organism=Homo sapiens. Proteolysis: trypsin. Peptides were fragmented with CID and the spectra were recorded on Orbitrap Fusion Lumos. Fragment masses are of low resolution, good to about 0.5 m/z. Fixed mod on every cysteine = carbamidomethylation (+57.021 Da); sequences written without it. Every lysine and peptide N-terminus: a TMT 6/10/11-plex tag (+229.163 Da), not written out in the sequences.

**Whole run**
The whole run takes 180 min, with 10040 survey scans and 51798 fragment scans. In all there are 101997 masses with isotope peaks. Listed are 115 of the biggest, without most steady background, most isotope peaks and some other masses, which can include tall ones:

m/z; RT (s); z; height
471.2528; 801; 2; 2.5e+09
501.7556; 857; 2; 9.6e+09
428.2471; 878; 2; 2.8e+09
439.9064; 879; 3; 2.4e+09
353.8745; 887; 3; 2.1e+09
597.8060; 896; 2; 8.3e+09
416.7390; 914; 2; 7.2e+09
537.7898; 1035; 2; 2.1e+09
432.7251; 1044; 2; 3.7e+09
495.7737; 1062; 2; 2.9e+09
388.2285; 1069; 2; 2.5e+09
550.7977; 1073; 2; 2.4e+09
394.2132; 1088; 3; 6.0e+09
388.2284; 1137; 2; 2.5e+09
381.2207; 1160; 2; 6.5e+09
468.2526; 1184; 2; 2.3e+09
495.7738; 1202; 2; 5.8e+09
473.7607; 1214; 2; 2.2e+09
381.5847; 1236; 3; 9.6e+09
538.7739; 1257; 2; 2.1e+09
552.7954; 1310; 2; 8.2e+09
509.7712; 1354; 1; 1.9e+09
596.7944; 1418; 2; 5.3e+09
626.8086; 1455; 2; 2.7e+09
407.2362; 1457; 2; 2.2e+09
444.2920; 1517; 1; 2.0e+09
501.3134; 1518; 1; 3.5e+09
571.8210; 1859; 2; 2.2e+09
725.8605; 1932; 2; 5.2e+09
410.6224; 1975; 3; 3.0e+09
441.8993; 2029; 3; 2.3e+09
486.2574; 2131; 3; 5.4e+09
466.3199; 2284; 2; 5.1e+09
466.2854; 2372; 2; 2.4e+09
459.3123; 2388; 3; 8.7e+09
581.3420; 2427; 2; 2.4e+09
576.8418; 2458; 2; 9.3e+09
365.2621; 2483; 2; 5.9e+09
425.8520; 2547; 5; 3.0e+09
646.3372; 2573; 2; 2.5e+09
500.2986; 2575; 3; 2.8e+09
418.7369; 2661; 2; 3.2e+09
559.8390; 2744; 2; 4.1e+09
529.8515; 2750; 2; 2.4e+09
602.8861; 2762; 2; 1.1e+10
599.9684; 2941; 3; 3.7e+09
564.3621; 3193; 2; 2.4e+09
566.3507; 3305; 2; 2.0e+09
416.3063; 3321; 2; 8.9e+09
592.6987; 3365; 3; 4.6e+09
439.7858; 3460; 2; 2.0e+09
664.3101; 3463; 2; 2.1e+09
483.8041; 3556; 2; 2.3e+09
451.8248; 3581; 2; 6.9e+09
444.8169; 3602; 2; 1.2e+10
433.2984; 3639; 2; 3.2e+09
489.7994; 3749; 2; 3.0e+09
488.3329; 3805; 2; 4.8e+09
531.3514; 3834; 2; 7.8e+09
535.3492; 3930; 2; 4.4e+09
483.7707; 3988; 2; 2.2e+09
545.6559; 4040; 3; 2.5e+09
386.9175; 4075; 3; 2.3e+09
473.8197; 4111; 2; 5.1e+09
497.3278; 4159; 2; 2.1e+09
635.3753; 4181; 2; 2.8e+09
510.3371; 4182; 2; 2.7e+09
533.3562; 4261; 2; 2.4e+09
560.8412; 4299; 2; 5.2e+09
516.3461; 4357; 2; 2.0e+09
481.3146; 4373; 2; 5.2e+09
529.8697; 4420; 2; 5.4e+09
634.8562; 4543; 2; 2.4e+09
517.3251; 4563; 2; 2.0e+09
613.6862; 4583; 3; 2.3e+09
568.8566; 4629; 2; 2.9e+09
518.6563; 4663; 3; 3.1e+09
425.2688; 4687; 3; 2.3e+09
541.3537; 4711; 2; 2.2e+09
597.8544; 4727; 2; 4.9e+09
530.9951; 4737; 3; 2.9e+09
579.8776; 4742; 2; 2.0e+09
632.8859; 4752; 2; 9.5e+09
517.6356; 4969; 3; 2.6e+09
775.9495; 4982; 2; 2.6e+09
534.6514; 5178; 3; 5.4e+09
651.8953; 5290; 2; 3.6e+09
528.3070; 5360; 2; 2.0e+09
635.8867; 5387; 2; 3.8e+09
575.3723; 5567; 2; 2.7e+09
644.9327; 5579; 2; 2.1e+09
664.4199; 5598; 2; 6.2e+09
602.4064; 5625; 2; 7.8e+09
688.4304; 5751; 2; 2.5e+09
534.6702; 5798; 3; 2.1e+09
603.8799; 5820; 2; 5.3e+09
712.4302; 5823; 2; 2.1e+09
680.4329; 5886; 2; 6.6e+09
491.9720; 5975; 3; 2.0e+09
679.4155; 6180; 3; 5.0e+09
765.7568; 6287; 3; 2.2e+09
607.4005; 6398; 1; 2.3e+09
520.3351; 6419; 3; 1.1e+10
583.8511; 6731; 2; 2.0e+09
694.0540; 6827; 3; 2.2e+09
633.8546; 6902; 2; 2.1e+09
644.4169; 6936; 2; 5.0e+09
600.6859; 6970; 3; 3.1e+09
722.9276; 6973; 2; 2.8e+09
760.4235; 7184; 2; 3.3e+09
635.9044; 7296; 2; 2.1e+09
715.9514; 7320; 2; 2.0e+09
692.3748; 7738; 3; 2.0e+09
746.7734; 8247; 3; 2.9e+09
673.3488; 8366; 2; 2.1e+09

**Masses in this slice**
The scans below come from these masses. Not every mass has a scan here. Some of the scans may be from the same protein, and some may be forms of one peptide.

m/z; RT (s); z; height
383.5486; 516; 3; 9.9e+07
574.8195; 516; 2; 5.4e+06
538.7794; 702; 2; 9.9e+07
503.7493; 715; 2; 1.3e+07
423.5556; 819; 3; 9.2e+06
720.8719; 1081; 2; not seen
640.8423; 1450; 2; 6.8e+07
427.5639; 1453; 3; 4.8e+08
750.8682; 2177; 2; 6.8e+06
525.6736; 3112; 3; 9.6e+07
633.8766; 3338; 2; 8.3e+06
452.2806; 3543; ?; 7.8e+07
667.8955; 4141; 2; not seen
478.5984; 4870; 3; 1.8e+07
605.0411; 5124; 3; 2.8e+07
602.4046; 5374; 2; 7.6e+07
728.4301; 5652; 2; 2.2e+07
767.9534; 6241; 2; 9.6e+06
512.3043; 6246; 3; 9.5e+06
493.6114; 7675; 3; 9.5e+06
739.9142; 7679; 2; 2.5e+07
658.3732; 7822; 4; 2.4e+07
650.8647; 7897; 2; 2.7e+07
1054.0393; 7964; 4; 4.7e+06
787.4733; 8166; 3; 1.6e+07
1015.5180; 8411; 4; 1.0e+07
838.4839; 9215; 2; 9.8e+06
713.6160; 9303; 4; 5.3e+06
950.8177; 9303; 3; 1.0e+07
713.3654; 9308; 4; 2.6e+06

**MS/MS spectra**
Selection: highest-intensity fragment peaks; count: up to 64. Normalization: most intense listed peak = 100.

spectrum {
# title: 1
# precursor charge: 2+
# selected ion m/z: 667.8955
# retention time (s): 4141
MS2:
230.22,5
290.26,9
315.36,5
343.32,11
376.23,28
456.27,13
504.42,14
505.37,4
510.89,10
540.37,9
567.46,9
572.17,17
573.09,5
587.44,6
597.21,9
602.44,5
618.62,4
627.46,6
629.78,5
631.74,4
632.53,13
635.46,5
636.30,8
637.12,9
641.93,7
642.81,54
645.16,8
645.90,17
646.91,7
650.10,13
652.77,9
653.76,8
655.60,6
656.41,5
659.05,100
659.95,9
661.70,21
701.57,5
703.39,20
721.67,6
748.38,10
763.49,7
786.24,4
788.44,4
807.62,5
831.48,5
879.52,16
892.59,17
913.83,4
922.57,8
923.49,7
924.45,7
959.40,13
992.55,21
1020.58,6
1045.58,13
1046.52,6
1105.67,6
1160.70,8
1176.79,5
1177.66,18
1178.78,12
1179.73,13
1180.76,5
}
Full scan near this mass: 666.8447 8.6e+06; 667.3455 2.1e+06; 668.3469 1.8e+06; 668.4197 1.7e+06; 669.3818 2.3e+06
Assignments: 659.05 (prec-H2O++), 376.23 (y1+), 992.55 (y7+), 879.52 (y6+), 959.40 (b7+), 456.27 (b2+), 343.32 (b1+), 748.38 (y5+), 587.44 (b3+), 315.36 (a1+), 788.44 (b5+)
ID: LLMSNGNK, probability 98%
From: TNFAIP3-interacting protein 1 (TNIP1, Q15025)

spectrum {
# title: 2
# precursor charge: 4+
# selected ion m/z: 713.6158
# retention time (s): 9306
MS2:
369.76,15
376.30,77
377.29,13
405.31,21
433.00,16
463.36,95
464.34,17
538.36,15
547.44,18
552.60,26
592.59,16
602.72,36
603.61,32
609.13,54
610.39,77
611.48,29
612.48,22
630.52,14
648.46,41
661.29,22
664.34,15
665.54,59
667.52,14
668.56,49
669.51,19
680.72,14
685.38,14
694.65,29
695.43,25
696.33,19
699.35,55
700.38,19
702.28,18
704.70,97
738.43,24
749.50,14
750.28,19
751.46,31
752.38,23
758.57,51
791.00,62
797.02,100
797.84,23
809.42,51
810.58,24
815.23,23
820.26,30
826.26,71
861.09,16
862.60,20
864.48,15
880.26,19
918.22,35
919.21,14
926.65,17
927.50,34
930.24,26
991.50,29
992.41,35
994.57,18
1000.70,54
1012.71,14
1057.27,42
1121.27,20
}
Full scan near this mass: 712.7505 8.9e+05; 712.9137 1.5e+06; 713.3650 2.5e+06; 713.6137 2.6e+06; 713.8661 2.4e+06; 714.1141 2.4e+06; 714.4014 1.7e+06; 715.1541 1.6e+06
Assignments: 797.02 (b11++), 463.36 (y2+), 610.39 (y3+), 376.30 (y1+), 1000.70 (b14++), 758.57 (y10++), 668.56 (b9++), 1057.27 (b15++), 992.41 (b6+), 751.46 (b4+), 991.50 (b14-H2O++), 611.48 (y3+ M+1), 694.65 (y9++), 930.24 (y13++), 738.43 (y4+), 815.23 (y11++), 1121.27 (b16++), 862.60 (b12++), 464.34 (y2+ M+1), 369.76 (y4++), 864.48 (b5+)
ID: FMENLQTEIQEMEFLQFSK at M+1, probability 99%
From: Calcium uptake protein 2, mitochondrial (MICU2, Q8IYU8)

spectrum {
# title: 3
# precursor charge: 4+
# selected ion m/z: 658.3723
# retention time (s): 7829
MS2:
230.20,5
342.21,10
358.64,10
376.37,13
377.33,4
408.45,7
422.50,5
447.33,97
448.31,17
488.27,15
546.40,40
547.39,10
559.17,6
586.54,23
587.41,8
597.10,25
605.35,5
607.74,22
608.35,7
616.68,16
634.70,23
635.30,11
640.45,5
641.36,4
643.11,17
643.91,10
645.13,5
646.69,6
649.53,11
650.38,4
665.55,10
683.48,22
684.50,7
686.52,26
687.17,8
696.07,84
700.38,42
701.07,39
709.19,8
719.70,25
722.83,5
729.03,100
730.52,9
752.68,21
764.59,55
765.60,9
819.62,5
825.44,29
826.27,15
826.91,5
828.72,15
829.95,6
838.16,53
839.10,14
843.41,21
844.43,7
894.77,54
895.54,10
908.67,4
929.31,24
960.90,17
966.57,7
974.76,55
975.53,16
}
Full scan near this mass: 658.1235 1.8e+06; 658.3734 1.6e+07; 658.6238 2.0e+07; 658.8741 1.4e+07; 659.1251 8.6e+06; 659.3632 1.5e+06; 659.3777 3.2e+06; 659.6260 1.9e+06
Assignments: 729.03 (b14+++), 447.33 (y2+), 696.07 (b13+++), 764.59 (b9++), 974.76 (b12++), 894.77 (b11++), 838.16 (b10++), 700.38 (b8++), 546.40 (y3+), 825.44 (y5-H2O+), 586.54 (b6++), 683.48 (y4+), 752.68 (b15+++), 843.41 (y5+), 448.31 (y2+ M+1), 643.11 (b7++), 616.68 (y8++), 488.27 (b4++), 826.27 (y5-H2O+ M+1), 828.72 (y12++), 376.37 (y1+), 342.21 (y4++), 547.39 (y3+ M+1), 730.52 (y10++), 408.45 (b3++), 684.50 (y4+ M+1), 844.43 (y5+ M+1), 422.50 (y5++), 819.62 (y12-H2O++), 908.67 (y13++), 377.33 (y1+ M+1)
ID: KEVCPVLDQFLCHVAK, probability 99%
From: Serine/threonine-protein phosphatase 4 regulatory subunit 2 (PPP4R2, Q9NY27)

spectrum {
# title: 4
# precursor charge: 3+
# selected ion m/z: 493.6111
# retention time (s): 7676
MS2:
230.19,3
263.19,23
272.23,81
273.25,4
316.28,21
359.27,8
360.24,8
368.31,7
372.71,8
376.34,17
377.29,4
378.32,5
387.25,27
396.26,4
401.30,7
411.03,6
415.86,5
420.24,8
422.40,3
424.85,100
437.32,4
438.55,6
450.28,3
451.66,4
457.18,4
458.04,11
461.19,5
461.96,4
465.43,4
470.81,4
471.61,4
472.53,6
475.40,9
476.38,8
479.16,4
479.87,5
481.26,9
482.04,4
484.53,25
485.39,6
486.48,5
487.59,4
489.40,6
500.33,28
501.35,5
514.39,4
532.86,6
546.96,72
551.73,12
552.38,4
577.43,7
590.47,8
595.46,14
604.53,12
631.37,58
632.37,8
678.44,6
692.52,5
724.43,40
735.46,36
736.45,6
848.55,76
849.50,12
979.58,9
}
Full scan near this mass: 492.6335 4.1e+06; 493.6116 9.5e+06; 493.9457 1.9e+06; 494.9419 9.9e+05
Assignments: 424.85 (b6++), 272.23 (y2+), 848.55 (b6+), 546.96 (b8++), 631.37 (y5+), 735.46 (b5+), 500.33 (y4+), 387.25 (y3+), 316.28 (y5++), 595.46 (b9-H2O++), 849.50 (b6+ M+1), 604.53 (b9++), 481.26 (b7-H2O++), 979.58 (b7+), 372.71 (y6++), 359.27 (b5-H2O++), 632.37 (y5+ M+1), 368.31 (b5++), 401.30 (y7++), 577.43 (b3+), 678.44 (b4+), 736.45 (b5+ M+1), 501.35 (y4+ M+1)
ID: SIFTGLMIDPR, probability 99%
From: WD repeat-containing protein 75 (WDR75, Q8IWA0)

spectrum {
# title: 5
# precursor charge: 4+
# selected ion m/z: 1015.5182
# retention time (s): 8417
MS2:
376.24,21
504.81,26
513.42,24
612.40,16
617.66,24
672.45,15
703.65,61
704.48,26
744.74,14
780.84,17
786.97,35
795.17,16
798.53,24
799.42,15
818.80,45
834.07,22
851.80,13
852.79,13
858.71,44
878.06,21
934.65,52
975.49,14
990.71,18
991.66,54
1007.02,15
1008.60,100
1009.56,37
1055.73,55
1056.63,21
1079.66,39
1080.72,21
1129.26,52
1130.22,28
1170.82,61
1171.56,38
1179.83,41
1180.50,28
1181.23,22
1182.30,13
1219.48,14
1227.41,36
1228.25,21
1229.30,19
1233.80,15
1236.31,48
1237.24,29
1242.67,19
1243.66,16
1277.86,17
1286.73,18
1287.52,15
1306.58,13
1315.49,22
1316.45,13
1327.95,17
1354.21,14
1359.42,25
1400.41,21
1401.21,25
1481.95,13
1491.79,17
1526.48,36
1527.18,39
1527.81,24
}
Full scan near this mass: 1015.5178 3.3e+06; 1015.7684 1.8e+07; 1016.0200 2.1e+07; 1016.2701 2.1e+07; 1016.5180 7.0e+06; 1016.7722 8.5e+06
Assignments: 1008.60 (y7+), 703.65 (b10++), 1170.82 (b18-H2O++), 1055.73 (b16++), 1129.26 (b17++), 1236.31 (b19++), 1179.83 (b18++), 1079.66 (y8+), 1009.56 (y7+ M+1), 1526.48 (b25++), 504.81 (y7++), 617.66 (b8++), 1527.81 (y26++), 513.42 (y2+), 798.53 (y5+), 834.07 (b12++), 1315.49 (b21++), 376.24 (y1+), 1400.41 (b23-H2O++), 1080.72 (y8+ M+1), 1242.67 (y9+), 1286.73 (b20++), 1327.95 (y22++), 795.17 (y13++), 1243.66 (y9+ M+1), 612.40 (y3+), 672.45 (y10++), 1233.80 (b8+ or y31+++), 799.42 (y5+ M+1), 975.49 (y16++), 851.80 (y14++ or y21+++), 1481.95 (b24-H2O++)
ID: MFILDRVEGDTCSLNEFTITGSTYAPIGEVHK, probability 99%
From: Sarcoplasmic/endoplasmic reticulum calcium ATPase 2 (ATP2A2, P16615)

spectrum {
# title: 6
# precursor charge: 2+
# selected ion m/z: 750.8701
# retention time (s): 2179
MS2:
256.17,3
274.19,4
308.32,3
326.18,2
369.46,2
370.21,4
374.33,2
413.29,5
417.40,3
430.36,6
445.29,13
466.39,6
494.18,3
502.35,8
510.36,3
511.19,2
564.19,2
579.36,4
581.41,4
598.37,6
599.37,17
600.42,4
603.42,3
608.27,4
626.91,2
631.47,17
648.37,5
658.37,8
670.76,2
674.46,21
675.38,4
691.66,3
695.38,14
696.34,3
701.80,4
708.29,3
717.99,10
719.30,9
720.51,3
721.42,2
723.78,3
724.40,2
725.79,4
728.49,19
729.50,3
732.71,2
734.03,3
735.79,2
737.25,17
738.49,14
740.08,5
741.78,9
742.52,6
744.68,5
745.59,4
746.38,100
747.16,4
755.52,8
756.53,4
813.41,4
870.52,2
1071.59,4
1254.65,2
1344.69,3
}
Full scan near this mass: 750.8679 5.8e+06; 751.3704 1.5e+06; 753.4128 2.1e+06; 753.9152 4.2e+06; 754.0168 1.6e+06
Assignments: 746.38 (b6+), 728.49 (b6-H2O+), 631.47 (b5+), 445.29 (b3+), 741.78 (prec-H2O++), 755.52 (y7+), 658.37 (y6+), 502.35 (b4+), 430.36 (y4+), 413.29 (y4-NH3+), 1071.59 (b9+), 756.53 (y7+ M+1), 417.40 (a3+), 729.50 (b6-H2O+ M+1), 603.42 (a5+), 374.33 (b2+), 870.52 (y8+)
ID: SGAGEDPPMPASR, probability 98%
From: Transforming acidic coiled-coil-containing protein 3 (TACC3, Q9Y6A5)

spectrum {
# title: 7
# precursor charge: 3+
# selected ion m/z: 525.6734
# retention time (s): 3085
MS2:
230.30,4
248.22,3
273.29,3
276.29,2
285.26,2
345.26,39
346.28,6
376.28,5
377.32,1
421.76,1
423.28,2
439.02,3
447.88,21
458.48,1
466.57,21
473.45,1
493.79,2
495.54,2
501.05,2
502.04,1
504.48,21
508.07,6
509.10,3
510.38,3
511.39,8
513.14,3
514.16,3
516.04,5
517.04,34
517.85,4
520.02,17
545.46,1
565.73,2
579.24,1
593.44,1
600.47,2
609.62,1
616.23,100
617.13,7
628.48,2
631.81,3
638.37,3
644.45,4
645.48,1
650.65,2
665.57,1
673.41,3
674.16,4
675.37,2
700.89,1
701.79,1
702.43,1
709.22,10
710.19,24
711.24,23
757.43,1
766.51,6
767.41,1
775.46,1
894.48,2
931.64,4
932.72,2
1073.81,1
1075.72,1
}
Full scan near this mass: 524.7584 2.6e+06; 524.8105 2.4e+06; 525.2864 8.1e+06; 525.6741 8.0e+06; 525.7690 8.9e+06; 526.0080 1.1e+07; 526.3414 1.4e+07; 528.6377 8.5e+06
Assignments: 616.23 (y7++), 345.26 (b1+), 517.04 (a3+), 520.02 (prec-H2O+++), 516.04 (y5++), 376.28 (y1+), 600.47 (b7++), 377.32 (y1+ M+1)
ID: DISSKLPK, probability 45%
From: Dynein axonemal heavy chain 2 (DNAH2, Q9P225), if the peptide is right

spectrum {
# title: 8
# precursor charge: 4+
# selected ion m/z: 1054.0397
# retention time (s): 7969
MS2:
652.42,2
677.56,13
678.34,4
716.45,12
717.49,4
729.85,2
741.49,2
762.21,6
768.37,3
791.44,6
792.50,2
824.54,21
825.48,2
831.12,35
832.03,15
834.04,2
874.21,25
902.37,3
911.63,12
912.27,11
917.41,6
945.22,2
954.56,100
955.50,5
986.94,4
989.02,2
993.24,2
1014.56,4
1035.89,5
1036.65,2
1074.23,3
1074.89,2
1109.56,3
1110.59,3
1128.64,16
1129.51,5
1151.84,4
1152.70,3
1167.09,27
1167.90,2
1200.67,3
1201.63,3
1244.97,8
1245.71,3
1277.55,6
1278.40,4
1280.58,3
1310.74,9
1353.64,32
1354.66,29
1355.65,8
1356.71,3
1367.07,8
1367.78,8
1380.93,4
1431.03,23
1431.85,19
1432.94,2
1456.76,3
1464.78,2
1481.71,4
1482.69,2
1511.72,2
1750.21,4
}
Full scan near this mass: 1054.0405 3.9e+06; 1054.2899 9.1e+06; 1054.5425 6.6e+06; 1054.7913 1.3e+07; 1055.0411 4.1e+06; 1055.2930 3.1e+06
Assignments: 954.56 (b24+++), 831.12 (b12++), 1353.64 (y9+), 1354.66 (y9+ M+1), 874.21 (b22+++), 1431.03 (b24++), 1128.64 (b28+++), 677.56 (y9++), 911.63 (b23+++), 716.45 (y4+), 1367.07 (b23++), 717.49 (y4+ M+1), 1481.71 (y10+), 1151.84 (b19++), 1245.71 (b8-NH3+), 1109.56 (y7+), 1482.69 (y10+ M+1), 741.49 (y10++)
ID: RYCVRPNSGIIDPGSTVTVSVMLQPFDYDPNEK, probability 90%
From: Vesicle-associated membrane protein-associated protein A (VAPA, Q9P0L0)

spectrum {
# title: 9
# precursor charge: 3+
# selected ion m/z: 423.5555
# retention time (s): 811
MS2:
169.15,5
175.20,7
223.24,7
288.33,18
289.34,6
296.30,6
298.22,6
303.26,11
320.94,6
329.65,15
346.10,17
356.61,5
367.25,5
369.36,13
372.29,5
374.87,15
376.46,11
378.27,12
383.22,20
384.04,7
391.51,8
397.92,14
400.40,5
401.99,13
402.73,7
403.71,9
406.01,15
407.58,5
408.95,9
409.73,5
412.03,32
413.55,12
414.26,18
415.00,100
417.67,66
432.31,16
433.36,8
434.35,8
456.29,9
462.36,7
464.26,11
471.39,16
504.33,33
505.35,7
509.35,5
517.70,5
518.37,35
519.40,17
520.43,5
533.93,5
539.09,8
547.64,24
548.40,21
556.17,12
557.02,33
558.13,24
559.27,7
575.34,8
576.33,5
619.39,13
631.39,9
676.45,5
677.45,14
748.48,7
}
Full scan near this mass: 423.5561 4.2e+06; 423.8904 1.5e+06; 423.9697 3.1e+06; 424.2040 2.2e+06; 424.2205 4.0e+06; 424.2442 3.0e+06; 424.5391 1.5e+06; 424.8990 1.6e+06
Assignments: 417.67 (prec-H2O+++), 504.33 (y5+), 383.22 (b4++), 346.10 (y3+), 619.39 (b3-NH3+), 456.29 (b2-NH3+), 462.36 (b6++), 505.35 (y5+ M+1), 175.20 (y1+)
ID: RSYESANGR, probability 98%
From: Putative RNA-binding protein Luc7-like 2 (LUC7L2, Q9Y383)

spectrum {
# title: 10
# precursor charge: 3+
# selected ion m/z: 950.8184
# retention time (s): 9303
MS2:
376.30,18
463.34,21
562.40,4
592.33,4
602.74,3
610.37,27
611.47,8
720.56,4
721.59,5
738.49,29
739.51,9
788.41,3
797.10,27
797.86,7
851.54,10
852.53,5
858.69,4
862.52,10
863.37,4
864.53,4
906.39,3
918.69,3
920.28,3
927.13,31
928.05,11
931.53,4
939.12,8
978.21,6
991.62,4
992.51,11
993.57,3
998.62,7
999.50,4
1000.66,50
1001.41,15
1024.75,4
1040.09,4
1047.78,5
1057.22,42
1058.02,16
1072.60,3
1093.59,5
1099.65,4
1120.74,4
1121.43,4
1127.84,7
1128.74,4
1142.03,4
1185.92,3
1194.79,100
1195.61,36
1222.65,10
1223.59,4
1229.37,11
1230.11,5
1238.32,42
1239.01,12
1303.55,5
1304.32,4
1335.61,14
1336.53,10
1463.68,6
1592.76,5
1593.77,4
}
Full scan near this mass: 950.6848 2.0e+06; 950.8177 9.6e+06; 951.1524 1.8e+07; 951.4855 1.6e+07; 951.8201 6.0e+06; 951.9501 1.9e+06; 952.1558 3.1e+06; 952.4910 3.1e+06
Assignments: 1194.79 (b17++), 1000.66 (b14++), 1238.32 (b18++), 1057.22 (b15++), 927.13 (b13++), 738.49 (y4+), 610.37 (y3+), 797.10 (b11++), 463.34 (y2+), 376.30 (y1+), 1335.61 (b9+), 1229.37 (b18-H2O++ or y18-NH3++), 992.51 (b6+), 862.52 (b12++), 1336.53 (b9+ M+1), 1222.65 (b8+), 851.54 (y5+), 739.51 (y4+ M+1), 611.47 (y3+ M+1), 998.62 (y6+), 1463.68 (b10+), 852.53 (y5+ M+1), 1592.76 (b11+), 1093.59 (b7+), 592.33 (y3-H2O+), 864.53 (b5+), 999.50 (y6+ M+1), 1223.59 (b8+ M+1), 1593.77 (b11+ M+1), 991.62 (b14-H2O++), 993.57 (b6+ M+1)
ID: FMENLQTEIQEMEFLQFSK, probability 99%
From: Calcium uptake protein 2, mitochondrial (MICU2, Q8IYU8)

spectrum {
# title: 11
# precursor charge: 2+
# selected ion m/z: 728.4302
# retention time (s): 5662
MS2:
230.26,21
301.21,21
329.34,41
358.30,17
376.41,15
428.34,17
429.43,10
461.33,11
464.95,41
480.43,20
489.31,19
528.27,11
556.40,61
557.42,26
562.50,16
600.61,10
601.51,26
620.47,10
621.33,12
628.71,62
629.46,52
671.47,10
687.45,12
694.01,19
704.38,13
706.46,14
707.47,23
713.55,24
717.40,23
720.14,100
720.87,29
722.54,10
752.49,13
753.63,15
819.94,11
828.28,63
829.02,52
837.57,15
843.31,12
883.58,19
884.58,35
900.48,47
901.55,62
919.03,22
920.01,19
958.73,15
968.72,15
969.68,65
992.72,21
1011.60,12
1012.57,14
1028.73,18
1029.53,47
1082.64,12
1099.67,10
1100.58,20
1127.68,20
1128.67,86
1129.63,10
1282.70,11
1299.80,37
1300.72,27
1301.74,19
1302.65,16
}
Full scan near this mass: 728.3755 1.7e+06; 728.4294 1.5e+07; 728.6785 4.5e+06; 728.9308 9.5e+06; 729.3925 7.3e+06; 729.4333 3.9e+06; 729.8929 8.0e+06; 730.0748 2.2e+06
Assignments: 556.40 (b3+), 900.48 (y8+), 329.34 (b1+), 557.42 (b3+ M+1), 301.21 (a1+), 1127.68 (y10+), 883.58 (b6+), 1028.73 (y9+), 358.30 (y3-NH3+), 428.34 (b2+), 752.49 (b5+), 704.38 (y6+), 1011.60 (y9-NH3+), 687.45 (y6-NH3+), 528.27 (a3+)
ID: VVQPVMPTSLR, probability 98%
From: Disks large-associated protein 5 (DLGAP5, Q15398)

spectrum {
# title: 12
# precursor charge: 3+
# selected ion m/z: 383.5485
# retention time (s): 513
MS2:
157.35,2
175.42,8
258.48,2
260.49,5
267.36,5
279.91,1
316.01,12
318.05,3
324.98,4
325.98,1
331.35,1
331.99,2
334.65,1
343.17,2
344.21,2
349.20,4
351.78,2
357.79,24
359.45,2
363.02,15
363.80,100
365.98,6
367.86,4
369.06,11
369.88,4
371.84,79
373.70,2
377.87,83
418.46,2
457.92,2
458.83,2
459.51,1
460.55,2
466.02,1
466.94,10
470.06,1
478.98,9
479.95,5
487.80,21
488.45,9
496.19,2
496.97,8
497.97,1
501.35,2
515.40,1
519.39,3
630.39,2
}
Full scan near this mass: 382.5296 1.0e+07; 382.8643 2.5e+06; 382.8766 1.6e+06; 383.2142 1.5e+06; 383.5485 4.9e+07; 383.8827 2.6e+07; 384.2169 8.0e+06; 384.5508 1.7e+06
Assignments: 377.87 (prec-H2O+++), 487.80 (b6++), 316.01 (b3++), 478.98 (b6-H2O++), 175.42 (y1+), 260.49 (y4++), 519.39 (y4+), 318.05 (y5++), 418.46 (y3+)
ID: ERDTSRR, probability 95%
From: Prelamin-A/C (LMNA, P02545)

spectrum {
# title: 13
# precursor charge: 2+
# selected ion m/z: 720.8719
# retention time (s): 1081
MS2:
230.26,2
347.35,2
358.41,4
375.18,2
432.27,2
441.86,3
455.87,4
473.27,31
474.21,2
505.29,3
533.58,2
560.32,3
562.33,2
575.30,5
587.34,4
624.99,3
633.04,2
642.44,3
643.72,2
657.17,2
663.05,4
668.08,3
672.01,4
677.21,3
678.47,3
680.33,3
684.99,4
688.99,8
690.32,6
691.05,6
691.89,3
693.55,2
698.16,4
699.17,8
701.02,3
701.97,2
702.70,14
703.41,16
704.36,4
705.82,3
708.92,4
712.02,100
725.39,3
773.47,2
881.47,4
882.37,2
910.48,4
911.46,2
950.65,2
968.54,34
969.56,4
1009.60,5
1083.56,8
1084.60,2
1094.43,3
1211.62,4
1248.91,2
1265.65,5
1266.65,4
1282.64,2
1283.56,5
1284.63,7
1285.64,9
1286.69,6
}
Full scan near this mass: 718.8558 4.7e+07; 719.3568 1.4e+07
Assignments: 712.02 (prec-H2O++), 968.54 (y10+), 473.27 (b2+), 1083.56 (y11+), 1009.60 (b8+), 1266.65 (b11+), 969.56 (y10+ M+1), 910.48 (b7+), 358.41 (b1+), 587.34 (b4+), 725.39 (y7+), 432.27 (y4+), 375.18 (y3+), 773.47 (b6+), 1084.60 (y11+ M+1), 474.21 (b2+ M+1)
ID: QDGGEGHVGTVR, probability 99%
From: E3 ubiquitin-protein ligase MIB1 (MIB1, Q86YT6)

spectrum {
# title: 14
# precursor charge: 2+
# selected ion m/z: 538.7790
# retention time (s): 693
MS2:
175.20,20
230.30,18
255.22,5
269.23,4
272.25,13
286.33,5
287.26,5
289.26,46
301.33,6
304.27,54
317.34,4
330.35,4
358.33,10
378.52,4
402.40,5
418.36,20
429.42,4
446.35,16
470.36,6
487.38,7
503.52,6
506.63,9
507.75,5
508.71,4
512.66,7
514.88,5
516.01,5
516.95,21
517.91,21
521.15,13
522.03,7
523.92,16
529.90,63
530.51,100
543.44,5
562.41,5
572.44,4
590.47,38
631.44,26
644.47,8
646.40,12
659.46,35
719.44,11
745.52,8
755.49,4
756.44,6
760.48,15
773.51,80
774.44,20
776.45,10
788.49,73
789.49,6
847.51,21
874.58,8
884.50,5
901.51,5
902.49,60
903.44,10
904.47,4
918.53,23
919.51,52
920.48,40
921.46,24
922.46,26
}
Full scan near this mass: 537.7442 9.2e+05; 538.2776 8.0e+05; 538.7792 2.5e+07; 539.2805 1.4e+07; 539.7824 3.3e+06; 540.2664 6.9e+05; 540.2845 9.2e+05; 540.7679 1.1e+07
Assignments: 788.49 (b5+), 529.90 (prec-H2O++), 902.49 (b6+), 289.26 (y2+), 659.46 (b4+), 631.44 (a4+), 418.36 (y3+), 175.20 (y1+), 760.48 (a5+), 272.25 (y2-NH3+), 776.45 (y6+), 903.44 (b6+ M+1), 874.58 (a6+), 789.49 (b5+ M+1), 301.33 (b1+), 884.50 (b6-H2O+), 402.40 (b2+)
ID: ATQEENR, probability 85%; SEGSPSQR, probability 10%
More than one peptide fits the precursor and some of the fragments.
From: Transforming acidic coiled-coil-containing protein 3 (TACC3, Q9Y6A5)

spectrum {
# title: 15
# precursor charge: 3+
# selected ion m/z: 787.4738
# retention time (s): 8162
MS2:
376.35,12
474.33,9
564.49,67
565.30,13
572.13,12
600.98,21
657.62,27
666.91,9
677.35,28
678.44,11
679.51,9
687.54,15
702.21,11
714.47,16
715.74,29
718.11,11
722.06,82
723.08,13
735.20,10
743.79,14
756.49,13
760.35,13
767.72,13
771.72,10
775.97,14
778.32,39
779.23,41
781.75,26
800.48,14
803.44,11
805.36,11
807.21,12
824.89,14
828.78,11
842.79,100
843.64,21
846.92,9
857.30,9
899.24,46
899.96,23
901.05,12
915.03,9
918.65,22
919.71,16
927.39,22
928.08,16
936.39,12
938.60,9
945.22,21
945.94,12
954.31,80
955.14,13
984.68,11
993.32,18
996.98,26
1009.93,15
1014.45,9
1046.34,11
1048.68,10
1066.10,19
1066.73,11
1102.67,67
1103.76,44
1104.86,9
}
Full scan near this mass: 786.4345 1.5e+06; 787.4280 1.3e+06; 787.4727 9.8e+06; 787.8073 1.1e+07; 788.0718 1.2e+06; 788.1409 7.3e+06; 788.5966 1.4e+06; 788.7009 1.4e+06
Assignments: 842.79 (b10++), 722.06 (b8++), 564.49 (y3+), 899.24 (b11++), 778.32 (b9++), 677.35 (y4+), 657.62 (b7++), 781.75 (prec-H2O+++), 918.65 (y6+), 945.22 (y12++), 600.98 (b6++), 993.32 (b13++), 714.47 (b4+), 919.71 (y6+ M+1), 1009.93 (y13++), 565.30 (y3+ M+1), 376.35 (y1+), 805.36 (y5+), 678.44 (y4+ M+1)
ID: LELEKELELQIGMK, probability 99%
From: RUN and FYVE domain-containing protein 1 (RUFY1, Q96T51)

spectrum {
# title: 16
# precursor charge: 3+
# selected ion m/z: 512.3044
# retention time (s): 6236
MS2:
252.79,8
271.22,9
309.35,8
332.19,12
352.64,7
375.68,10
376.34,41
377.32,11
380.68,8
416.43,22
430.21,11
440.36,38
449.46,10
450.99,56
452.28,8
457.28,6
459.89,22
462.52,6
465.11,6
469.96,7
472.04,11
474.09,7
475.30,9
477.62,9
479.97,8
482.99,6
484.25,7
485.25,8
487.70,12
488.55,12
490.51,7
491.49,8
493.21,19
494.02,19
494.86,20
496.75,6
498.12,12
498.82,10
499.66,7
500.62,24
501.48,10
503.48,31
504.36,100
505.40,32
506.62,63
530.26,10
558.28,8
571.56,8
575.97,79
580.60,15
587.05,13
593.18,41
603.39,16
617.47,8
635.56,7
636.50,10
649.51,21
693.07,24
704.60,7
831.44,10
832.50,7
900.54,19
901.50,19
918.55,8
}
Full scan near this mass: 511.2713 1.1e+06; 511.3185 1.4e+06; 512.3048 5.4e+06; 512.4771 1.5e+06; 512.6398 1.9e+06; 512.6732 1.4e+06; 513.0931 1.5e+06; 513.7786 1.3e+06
Assignments: 504.36 (y2+), 506.62 (prec-H2O+++), 450.99 (b7-H2O++), 376.34 (y1+), 505.40 (y2+ M+1), 416.43 (b6++), 459.89 (b7++), 580.60 (b9++), 430.21 (b2+), 377.32 (y1+ M+1), 831.44 (b6+), 918.55 (b7+), 252.79 (y2++), 380.68 (b5++), 309.35 (y3++), 617.47 (y3+), 704.60 (y4+)
ID: LSCLGASLQK, probability 99%
From: Mucin-5B (MUC5B, Q9HC84)

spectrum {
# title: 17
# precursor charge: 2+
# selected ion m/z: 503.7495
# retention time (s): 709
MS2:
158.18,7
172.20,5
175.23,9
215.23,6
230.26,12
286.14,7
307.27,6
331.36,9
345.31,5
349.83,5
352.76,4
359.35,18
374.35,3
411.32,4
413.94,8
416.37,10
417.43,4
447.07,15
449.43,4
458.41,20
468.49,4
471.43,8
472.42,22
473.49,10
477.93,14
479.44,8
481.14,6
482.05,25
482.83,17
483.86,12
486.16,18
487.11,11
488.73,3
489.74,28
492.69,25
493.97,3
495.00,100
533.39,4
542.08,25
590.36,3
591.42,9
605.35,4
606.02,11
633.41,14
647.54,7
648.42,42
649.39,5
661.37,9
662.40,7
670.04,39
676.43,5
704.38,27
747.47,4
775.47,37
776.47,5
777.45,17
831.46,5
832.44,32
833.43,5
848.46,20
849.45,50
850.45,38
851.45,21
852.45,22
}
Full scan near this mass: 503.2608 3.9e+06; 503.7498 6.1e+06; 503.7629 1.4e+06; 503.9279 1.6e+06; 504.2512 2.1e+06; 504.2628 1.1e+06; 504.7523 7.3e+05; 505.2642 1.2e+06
Assignments: 495.00 (prec-H2O++), 648.42 (y7+), 775.47 (b6+), 832.44 (b7+), 704.38 (b5+), 359.35 (b1+), 633.41 (b4+), 416.37 (b2+), 591.42 (y6+), 331.36 (a1+), 175.23 (y1+), 158.18 (y1-NH3+), 215.23 (y2-NH3+), 676.43 (a5+), 649.39 (y7+ M+1), 776.47 (b6+ M+1), 833.43 (b7+ M+1), 605.35 (a4+), 747.47 (a6+), 417.43 (b2+ M+1), 374.35 (y4+)
ID: EGGCAAGR, probability 99%
From: RUN and FYVE domain-containing protein 1 (RUFY1, Q96T51)

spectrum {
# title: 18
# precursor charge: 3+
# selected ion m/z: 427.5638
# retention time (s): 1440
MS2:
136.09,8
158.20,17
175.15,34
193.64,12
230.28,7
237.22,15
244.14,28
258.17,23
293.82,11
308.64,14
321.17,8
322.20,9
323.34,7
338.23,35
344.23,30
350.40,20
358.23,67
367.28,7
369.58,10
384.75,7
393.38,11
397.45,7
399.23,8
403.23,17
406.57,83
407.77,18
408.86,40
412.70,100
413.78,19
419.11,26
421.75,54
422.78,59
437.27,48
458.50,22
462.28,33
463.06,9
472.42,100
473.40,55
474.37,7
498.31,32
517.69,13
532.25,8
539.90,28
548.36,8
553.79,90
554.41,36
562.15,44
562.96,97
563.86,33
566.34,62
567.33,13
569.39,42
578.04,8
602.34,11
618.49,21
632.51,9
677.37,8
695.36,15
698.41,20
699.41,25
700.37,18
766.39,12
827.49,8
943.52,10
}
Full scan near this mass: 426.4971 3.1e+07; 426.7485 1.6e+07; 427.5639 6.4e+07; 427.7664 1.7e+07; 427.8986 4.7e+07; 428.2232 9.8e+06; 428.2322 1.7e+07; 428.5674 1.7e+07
Assignments: 472.42 (b6++), 553.79 (b7++), 358.23 (b4++ or a1+), 566.34 (y4+), 422.78 (b5++), 421.75 (prec-H2O+++), 437.27 (y3+), 338.23 (y2+), 175.15 (y1+), 258.17 (b2++), 158.20 (y1-NH3+), 695.36 (y5+), 567.33 (y4+ M+1), 193.64 (b1++), 766.39 (y6+), 293.82 (b3++), 943.52 (b6+), 321.17 (y2-NH3+), 136.09 (imm. Y), 827.49 (b5-NH3+)
ID: REAEEVYR, probability 99%
From: Putative RNA-binding protein Luc7-like 2 (LUC7L2, Q9Y383)

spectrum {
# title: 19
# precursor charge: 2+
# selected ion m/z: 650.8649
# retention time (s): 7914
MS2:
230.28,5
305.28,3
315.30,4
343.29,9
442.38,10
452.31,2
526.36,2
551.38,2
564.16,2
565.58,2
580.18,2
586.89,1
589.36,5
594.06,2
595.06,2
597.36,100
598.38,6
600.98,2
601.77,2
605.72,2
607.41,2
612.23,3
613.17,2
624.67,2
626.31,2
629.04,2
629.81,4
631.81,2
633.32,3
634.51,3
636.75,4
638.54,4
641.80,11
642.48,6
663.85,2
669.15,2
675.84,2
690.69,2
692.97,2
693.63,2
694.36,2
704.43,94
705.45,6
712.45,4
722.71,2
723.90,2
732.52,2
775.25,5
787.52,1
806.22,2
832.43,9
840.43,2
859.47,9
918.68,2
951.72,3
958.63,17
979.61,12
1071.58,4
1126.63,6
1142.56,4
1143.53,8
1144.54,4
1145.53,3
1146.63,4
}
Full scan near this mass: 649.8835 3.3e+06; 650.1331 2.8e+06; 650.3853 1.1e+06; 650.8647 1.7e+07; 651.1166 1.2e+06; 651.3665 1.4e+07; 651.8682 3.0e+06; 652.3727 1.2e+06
Assignments: 597.36 (y5+), 704.43 (b4+), 958.63 (y8+), 979.61 (b7+), 641.80 (prec-H2O++), 442.38 (b2+), 832.43 (b6+), 859.47 (y7+), 343.29 (b1+), 705.45 (b4+ M+1), 1126.63 (b8+), 598.38 (y5+ M+1), 589.36 (b3+), 315.30 (a1+), 712.45 (y6+), 305.28 (y2-NH3+)
ID: IVFDAGFFR, probability 99%
From: Disks large-associated protein 5 (DLGAP5, Q15398)

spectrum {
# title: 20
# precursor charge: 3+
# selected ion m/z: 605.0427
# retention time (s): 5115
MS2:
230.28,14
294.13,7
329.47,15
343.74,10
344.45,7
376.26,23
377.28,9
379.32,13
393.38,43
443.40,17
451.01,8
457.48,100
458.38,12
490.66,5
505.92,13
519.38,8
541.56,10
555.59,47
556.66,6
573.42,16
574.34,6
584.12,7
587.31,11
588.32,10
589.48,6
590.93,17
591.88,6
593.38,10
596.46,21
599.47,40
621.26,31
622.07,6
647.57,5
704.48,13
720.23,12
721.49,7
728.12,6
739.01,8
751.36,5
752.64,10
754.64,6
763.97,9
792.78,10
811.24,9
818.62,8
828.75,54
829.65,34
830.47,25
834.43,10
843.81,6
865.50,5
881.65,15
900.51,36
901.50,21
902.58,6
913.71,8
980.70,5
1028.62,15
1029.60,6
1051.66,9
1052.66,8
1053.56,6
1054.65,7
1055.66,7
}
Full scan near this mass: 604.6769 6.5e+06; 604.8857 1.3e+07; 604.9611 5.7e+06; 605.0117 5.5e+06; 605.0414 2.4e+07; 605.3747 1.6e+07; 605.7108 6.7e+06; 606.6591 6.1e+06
Relative to scan 11, this peptide measures about 357.26 Da heavier. Recurring here: scan 11's y6+, y8+ and y9+. Shifted by that mass: that scan's b3+ to 913.71 (b4+ here).
Assignments: 457.48 (b4++), 555.59 (b6++), 393.38 (b3++), 599.47 (prec-H2O+++), 900.51 (y8+), 621.26 (b7++), 901.50 (y8+ M+1), 573.42 (y5+), 1028.62 (y9+), 505.92 (b5++ or y9-H2O++), 704.48 (y6+), 720.23 (b9++), 343.74 (b2++ or y6-H2O++), 811.24 (b11-H2O++), 913.71 (b4+), 451.01 (y8++), 754.64 (b10-H2O++), 574.34 (y5+ M+1), 1029.60 (y9+ M+1)
ID: KVVQPVMPTSLR, probability 99%
From: Disks large-associated protein 5 (DLGAP5, Q15398)

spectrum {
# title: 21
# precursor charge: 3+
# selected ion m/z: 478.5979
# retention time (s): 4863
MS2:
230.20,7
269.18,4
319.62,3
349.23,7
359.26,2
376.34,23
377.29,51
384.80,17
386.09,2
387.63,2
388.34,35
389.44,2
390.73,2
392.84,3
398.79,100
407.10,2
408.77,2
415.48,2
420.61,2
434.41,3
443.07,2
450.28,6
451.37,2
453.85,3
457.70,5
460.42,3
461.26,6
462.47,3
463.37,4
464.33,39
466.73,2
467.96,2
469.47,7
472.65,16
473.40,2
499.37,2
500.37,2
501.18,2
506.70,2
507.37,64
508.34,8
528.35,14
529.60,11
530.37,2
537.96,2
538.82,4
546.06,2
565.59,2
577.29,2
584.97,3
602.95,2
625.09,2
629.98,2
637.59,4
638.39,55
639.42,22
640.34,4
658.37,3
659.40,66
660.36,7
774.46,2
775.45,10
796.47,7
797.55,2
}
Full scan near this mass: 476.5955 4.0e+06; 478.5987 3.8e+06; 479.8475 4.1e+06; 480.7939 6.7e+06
Assignments: 398.79 (b5++), 659.40 (b4+), 507.37 (y2+), 638.39 (y3+), 464.33 (b6++), 388.34 (y4++), 376.34 (y1+), 639.42 (y3+ M+1), 472.65 (prec-H2O+++), 528.35 (b3+), 775.45 (y4+), 508.34 (y2+ M+1), 660.36 (b4+ M+1), 796.47 (b5+), 453.85 (y5++), 500.37 (a3+), 797.55 (b5+ M+1)
ID: ANLMHMMK, probability 99%
From: RUN and FYVE domain-containing protein 1 (RUFY1, Q96T51)

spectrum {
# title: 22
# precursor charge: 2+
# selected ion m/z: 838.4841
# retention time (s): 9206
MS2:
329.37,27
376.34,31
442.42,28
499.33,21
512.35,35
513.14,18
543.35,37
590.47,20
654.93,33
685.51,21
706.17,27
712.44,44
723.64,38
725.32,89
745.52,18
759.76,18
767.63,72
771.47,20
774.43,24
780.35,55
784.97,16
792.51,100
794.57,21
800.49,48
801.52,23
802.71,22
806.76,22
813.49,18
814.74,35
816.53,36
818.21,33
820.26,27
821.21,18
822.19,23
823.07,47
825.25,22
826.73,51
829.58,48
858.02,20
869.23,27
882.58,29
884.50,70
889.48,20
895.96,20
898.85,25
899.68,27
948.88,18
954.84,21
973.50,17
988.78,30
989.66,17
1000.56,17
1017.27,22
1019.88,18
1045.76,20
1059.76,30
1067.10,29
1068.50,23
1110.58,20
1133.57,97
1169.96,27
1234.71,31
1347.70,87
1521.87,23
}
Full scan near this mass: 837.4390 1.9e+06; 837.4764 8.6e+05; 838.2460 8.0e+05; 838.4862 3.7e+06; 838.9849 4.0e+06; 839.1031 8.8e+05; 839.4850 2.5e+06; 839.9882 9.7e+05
Assignments: 792.51 (y6+), 1133.57 (y9+), 1347.70 (y11+), 884.50 (b6+), 829.58 (prec-H2O++), 543.35 (b3+), 1234.71 (y10+), 442.42 (b2+), 329.37 (b1+), 774.43 (y6-H2O+), 1110.58 (b8+), 889.48 (y7-H2O+)
ID: VITPEDLLFLMR, probability 90%
From: Transcription initiation protein SPT3 homolog (SUPT3H, O75486)

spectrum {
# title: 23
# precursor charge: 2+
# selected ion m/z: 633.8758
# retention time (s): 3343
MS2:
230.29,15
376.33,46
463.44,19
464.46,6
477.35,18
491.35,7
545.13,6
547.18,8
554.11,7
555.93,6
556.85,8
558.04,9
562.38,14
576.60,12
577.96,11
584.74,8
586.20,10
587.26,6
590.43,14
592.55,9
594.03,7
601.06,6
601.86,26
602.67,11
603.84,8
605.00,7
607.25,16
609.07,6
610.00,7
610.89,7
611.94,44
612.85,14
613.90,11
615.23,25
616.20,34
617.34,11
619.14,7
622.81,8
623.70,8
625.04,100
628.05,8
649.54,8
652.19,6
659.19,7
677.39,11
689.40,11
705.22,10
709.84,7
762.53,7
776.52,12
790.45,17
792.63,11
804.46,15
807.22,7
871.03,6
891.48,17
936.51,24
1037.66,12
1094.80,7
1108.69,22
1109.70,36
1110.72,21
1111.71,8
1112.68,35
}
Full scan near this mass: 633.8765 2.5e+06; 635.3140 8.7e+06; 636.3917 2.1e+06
Assignments: 625.04 (prec-H2O++), 376.33 (y1+), 936.51 (y6+), 477.35 (y2+), 790.45 (b5+), 891.48 (b6+), 590.43 (y3+), 776.52 (y5+), 689.40 (y4+), 677.39 (b4+), 491.35 (b2+), 762.53 (a5+)
ID: TCSVLTK, probability 99%
From: Zinc finger protein 195 (ZNF195, O14628)

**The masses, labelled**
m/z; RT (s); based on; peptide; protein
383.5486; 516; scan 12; ERDTSRR; LMNA
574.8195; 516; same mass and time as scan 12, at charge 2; ERDTSRR; LMNA
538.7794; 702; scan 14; ATQEENR; TACC3
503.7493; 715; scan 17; EGGCAAGR; RUFY1
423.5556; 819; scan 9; RSYESANGR; LUC7L2
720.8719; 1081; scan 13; QDGGEGHVGTVR; MIB1
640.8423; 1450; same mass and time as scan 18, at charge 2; REAEEVYR; LUC7L2
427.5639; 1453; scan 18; REAEEVYR; LUC7L2
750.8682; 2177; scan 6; SGAGEDPPMPASR; TACC3
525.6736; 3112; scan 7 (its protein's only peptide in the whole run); DISSKLPK (only a guess); DNAH2, if the peptide is right (rests on one peptide)
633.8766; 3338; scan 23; TCSVLTK; ZNF195
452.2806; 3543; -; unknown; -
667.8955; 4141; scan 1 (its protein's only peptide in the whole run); LLMSNGNK; TNIP1 (rests on one peptide)
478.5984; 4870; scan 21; ANLMHMMK; RUFY1
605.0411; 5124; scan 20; KVVQPVMPTSLR; DLGAP5
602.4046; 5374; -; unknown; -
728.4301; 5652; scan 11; VVQPVMPTSLR; DLGAP5
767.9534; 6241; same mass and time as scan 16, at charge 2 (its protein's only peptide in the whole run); LSCLGASLQK; MUC5B (rests on one peptide)
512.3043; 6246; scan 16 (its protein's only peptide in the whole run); LSCLGASLQK; MUC5B (rests on one peptide)
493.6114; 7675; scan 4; SIFTGLMIDPR; WDR75
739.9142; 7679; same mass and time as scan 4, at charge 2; SIFTGLMIDPR; WDR75
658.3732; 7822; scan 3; KEVCPVLDQFLCHVAK; PPP4R2
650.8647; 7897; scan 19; IVFDAGFFR; DLGAP5
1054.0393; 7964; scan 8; RYCVRPNSGIIDPGSTVTVSVMLQPFDYDPNEK; VAPA
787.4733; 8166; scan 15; LELEKELELQIGMK; RUFY1
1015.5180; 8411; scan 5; MFILDRVEGDTCSLNEFTITGSTYAPIGEVHK; ATP2A2
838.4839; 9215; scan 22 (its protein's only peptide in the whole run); VITPEDLLFLMR; SUPT3H (rests on one peptide)
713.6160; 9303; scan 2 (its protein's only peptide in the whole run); FMENLQTEIQEMEFLQFSK at M+1; MICU2 (rests on one peptide)
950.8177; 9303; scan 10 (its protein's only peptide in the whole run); FMENLQTEIQEMEFLQFSK; MICU2 (rests on one peptide)
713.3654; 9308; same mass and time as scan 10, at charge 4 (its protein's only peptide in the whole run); FMENLQTEIQEMEFLQFSK; MICU2 (rests on one peptide)

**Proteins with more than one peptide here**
- Scans 6 and 14: 2 peptides of Transforming acidic coiled-coil-containing protein 3 (TACC3, Q9Y6A5). These scans cover residues 388-400 and 650-656 of its 838 residues.
- Scans 9 and 18: 2 peptides of Putative RNA-binding protein Luc7-like 2 (LUC7L2, Q9Y383). These scans cover residues 167-174 and 369-377 of its 392 residues.
- Scans 11, 19 and 20: 3 peptides of Disks large-associated protein 5 (DLGAP5, Q15398). These scans cover residues 193-204 and 607-615 of its 846 residues.
- Scans 15, 17 and 21: 3 peptides of RUN and FYVE domain-containing protein 1 (RUFY1, Q96T51). These scans cover residues 5-12, 114-121 and 415-428 of its 708 residues.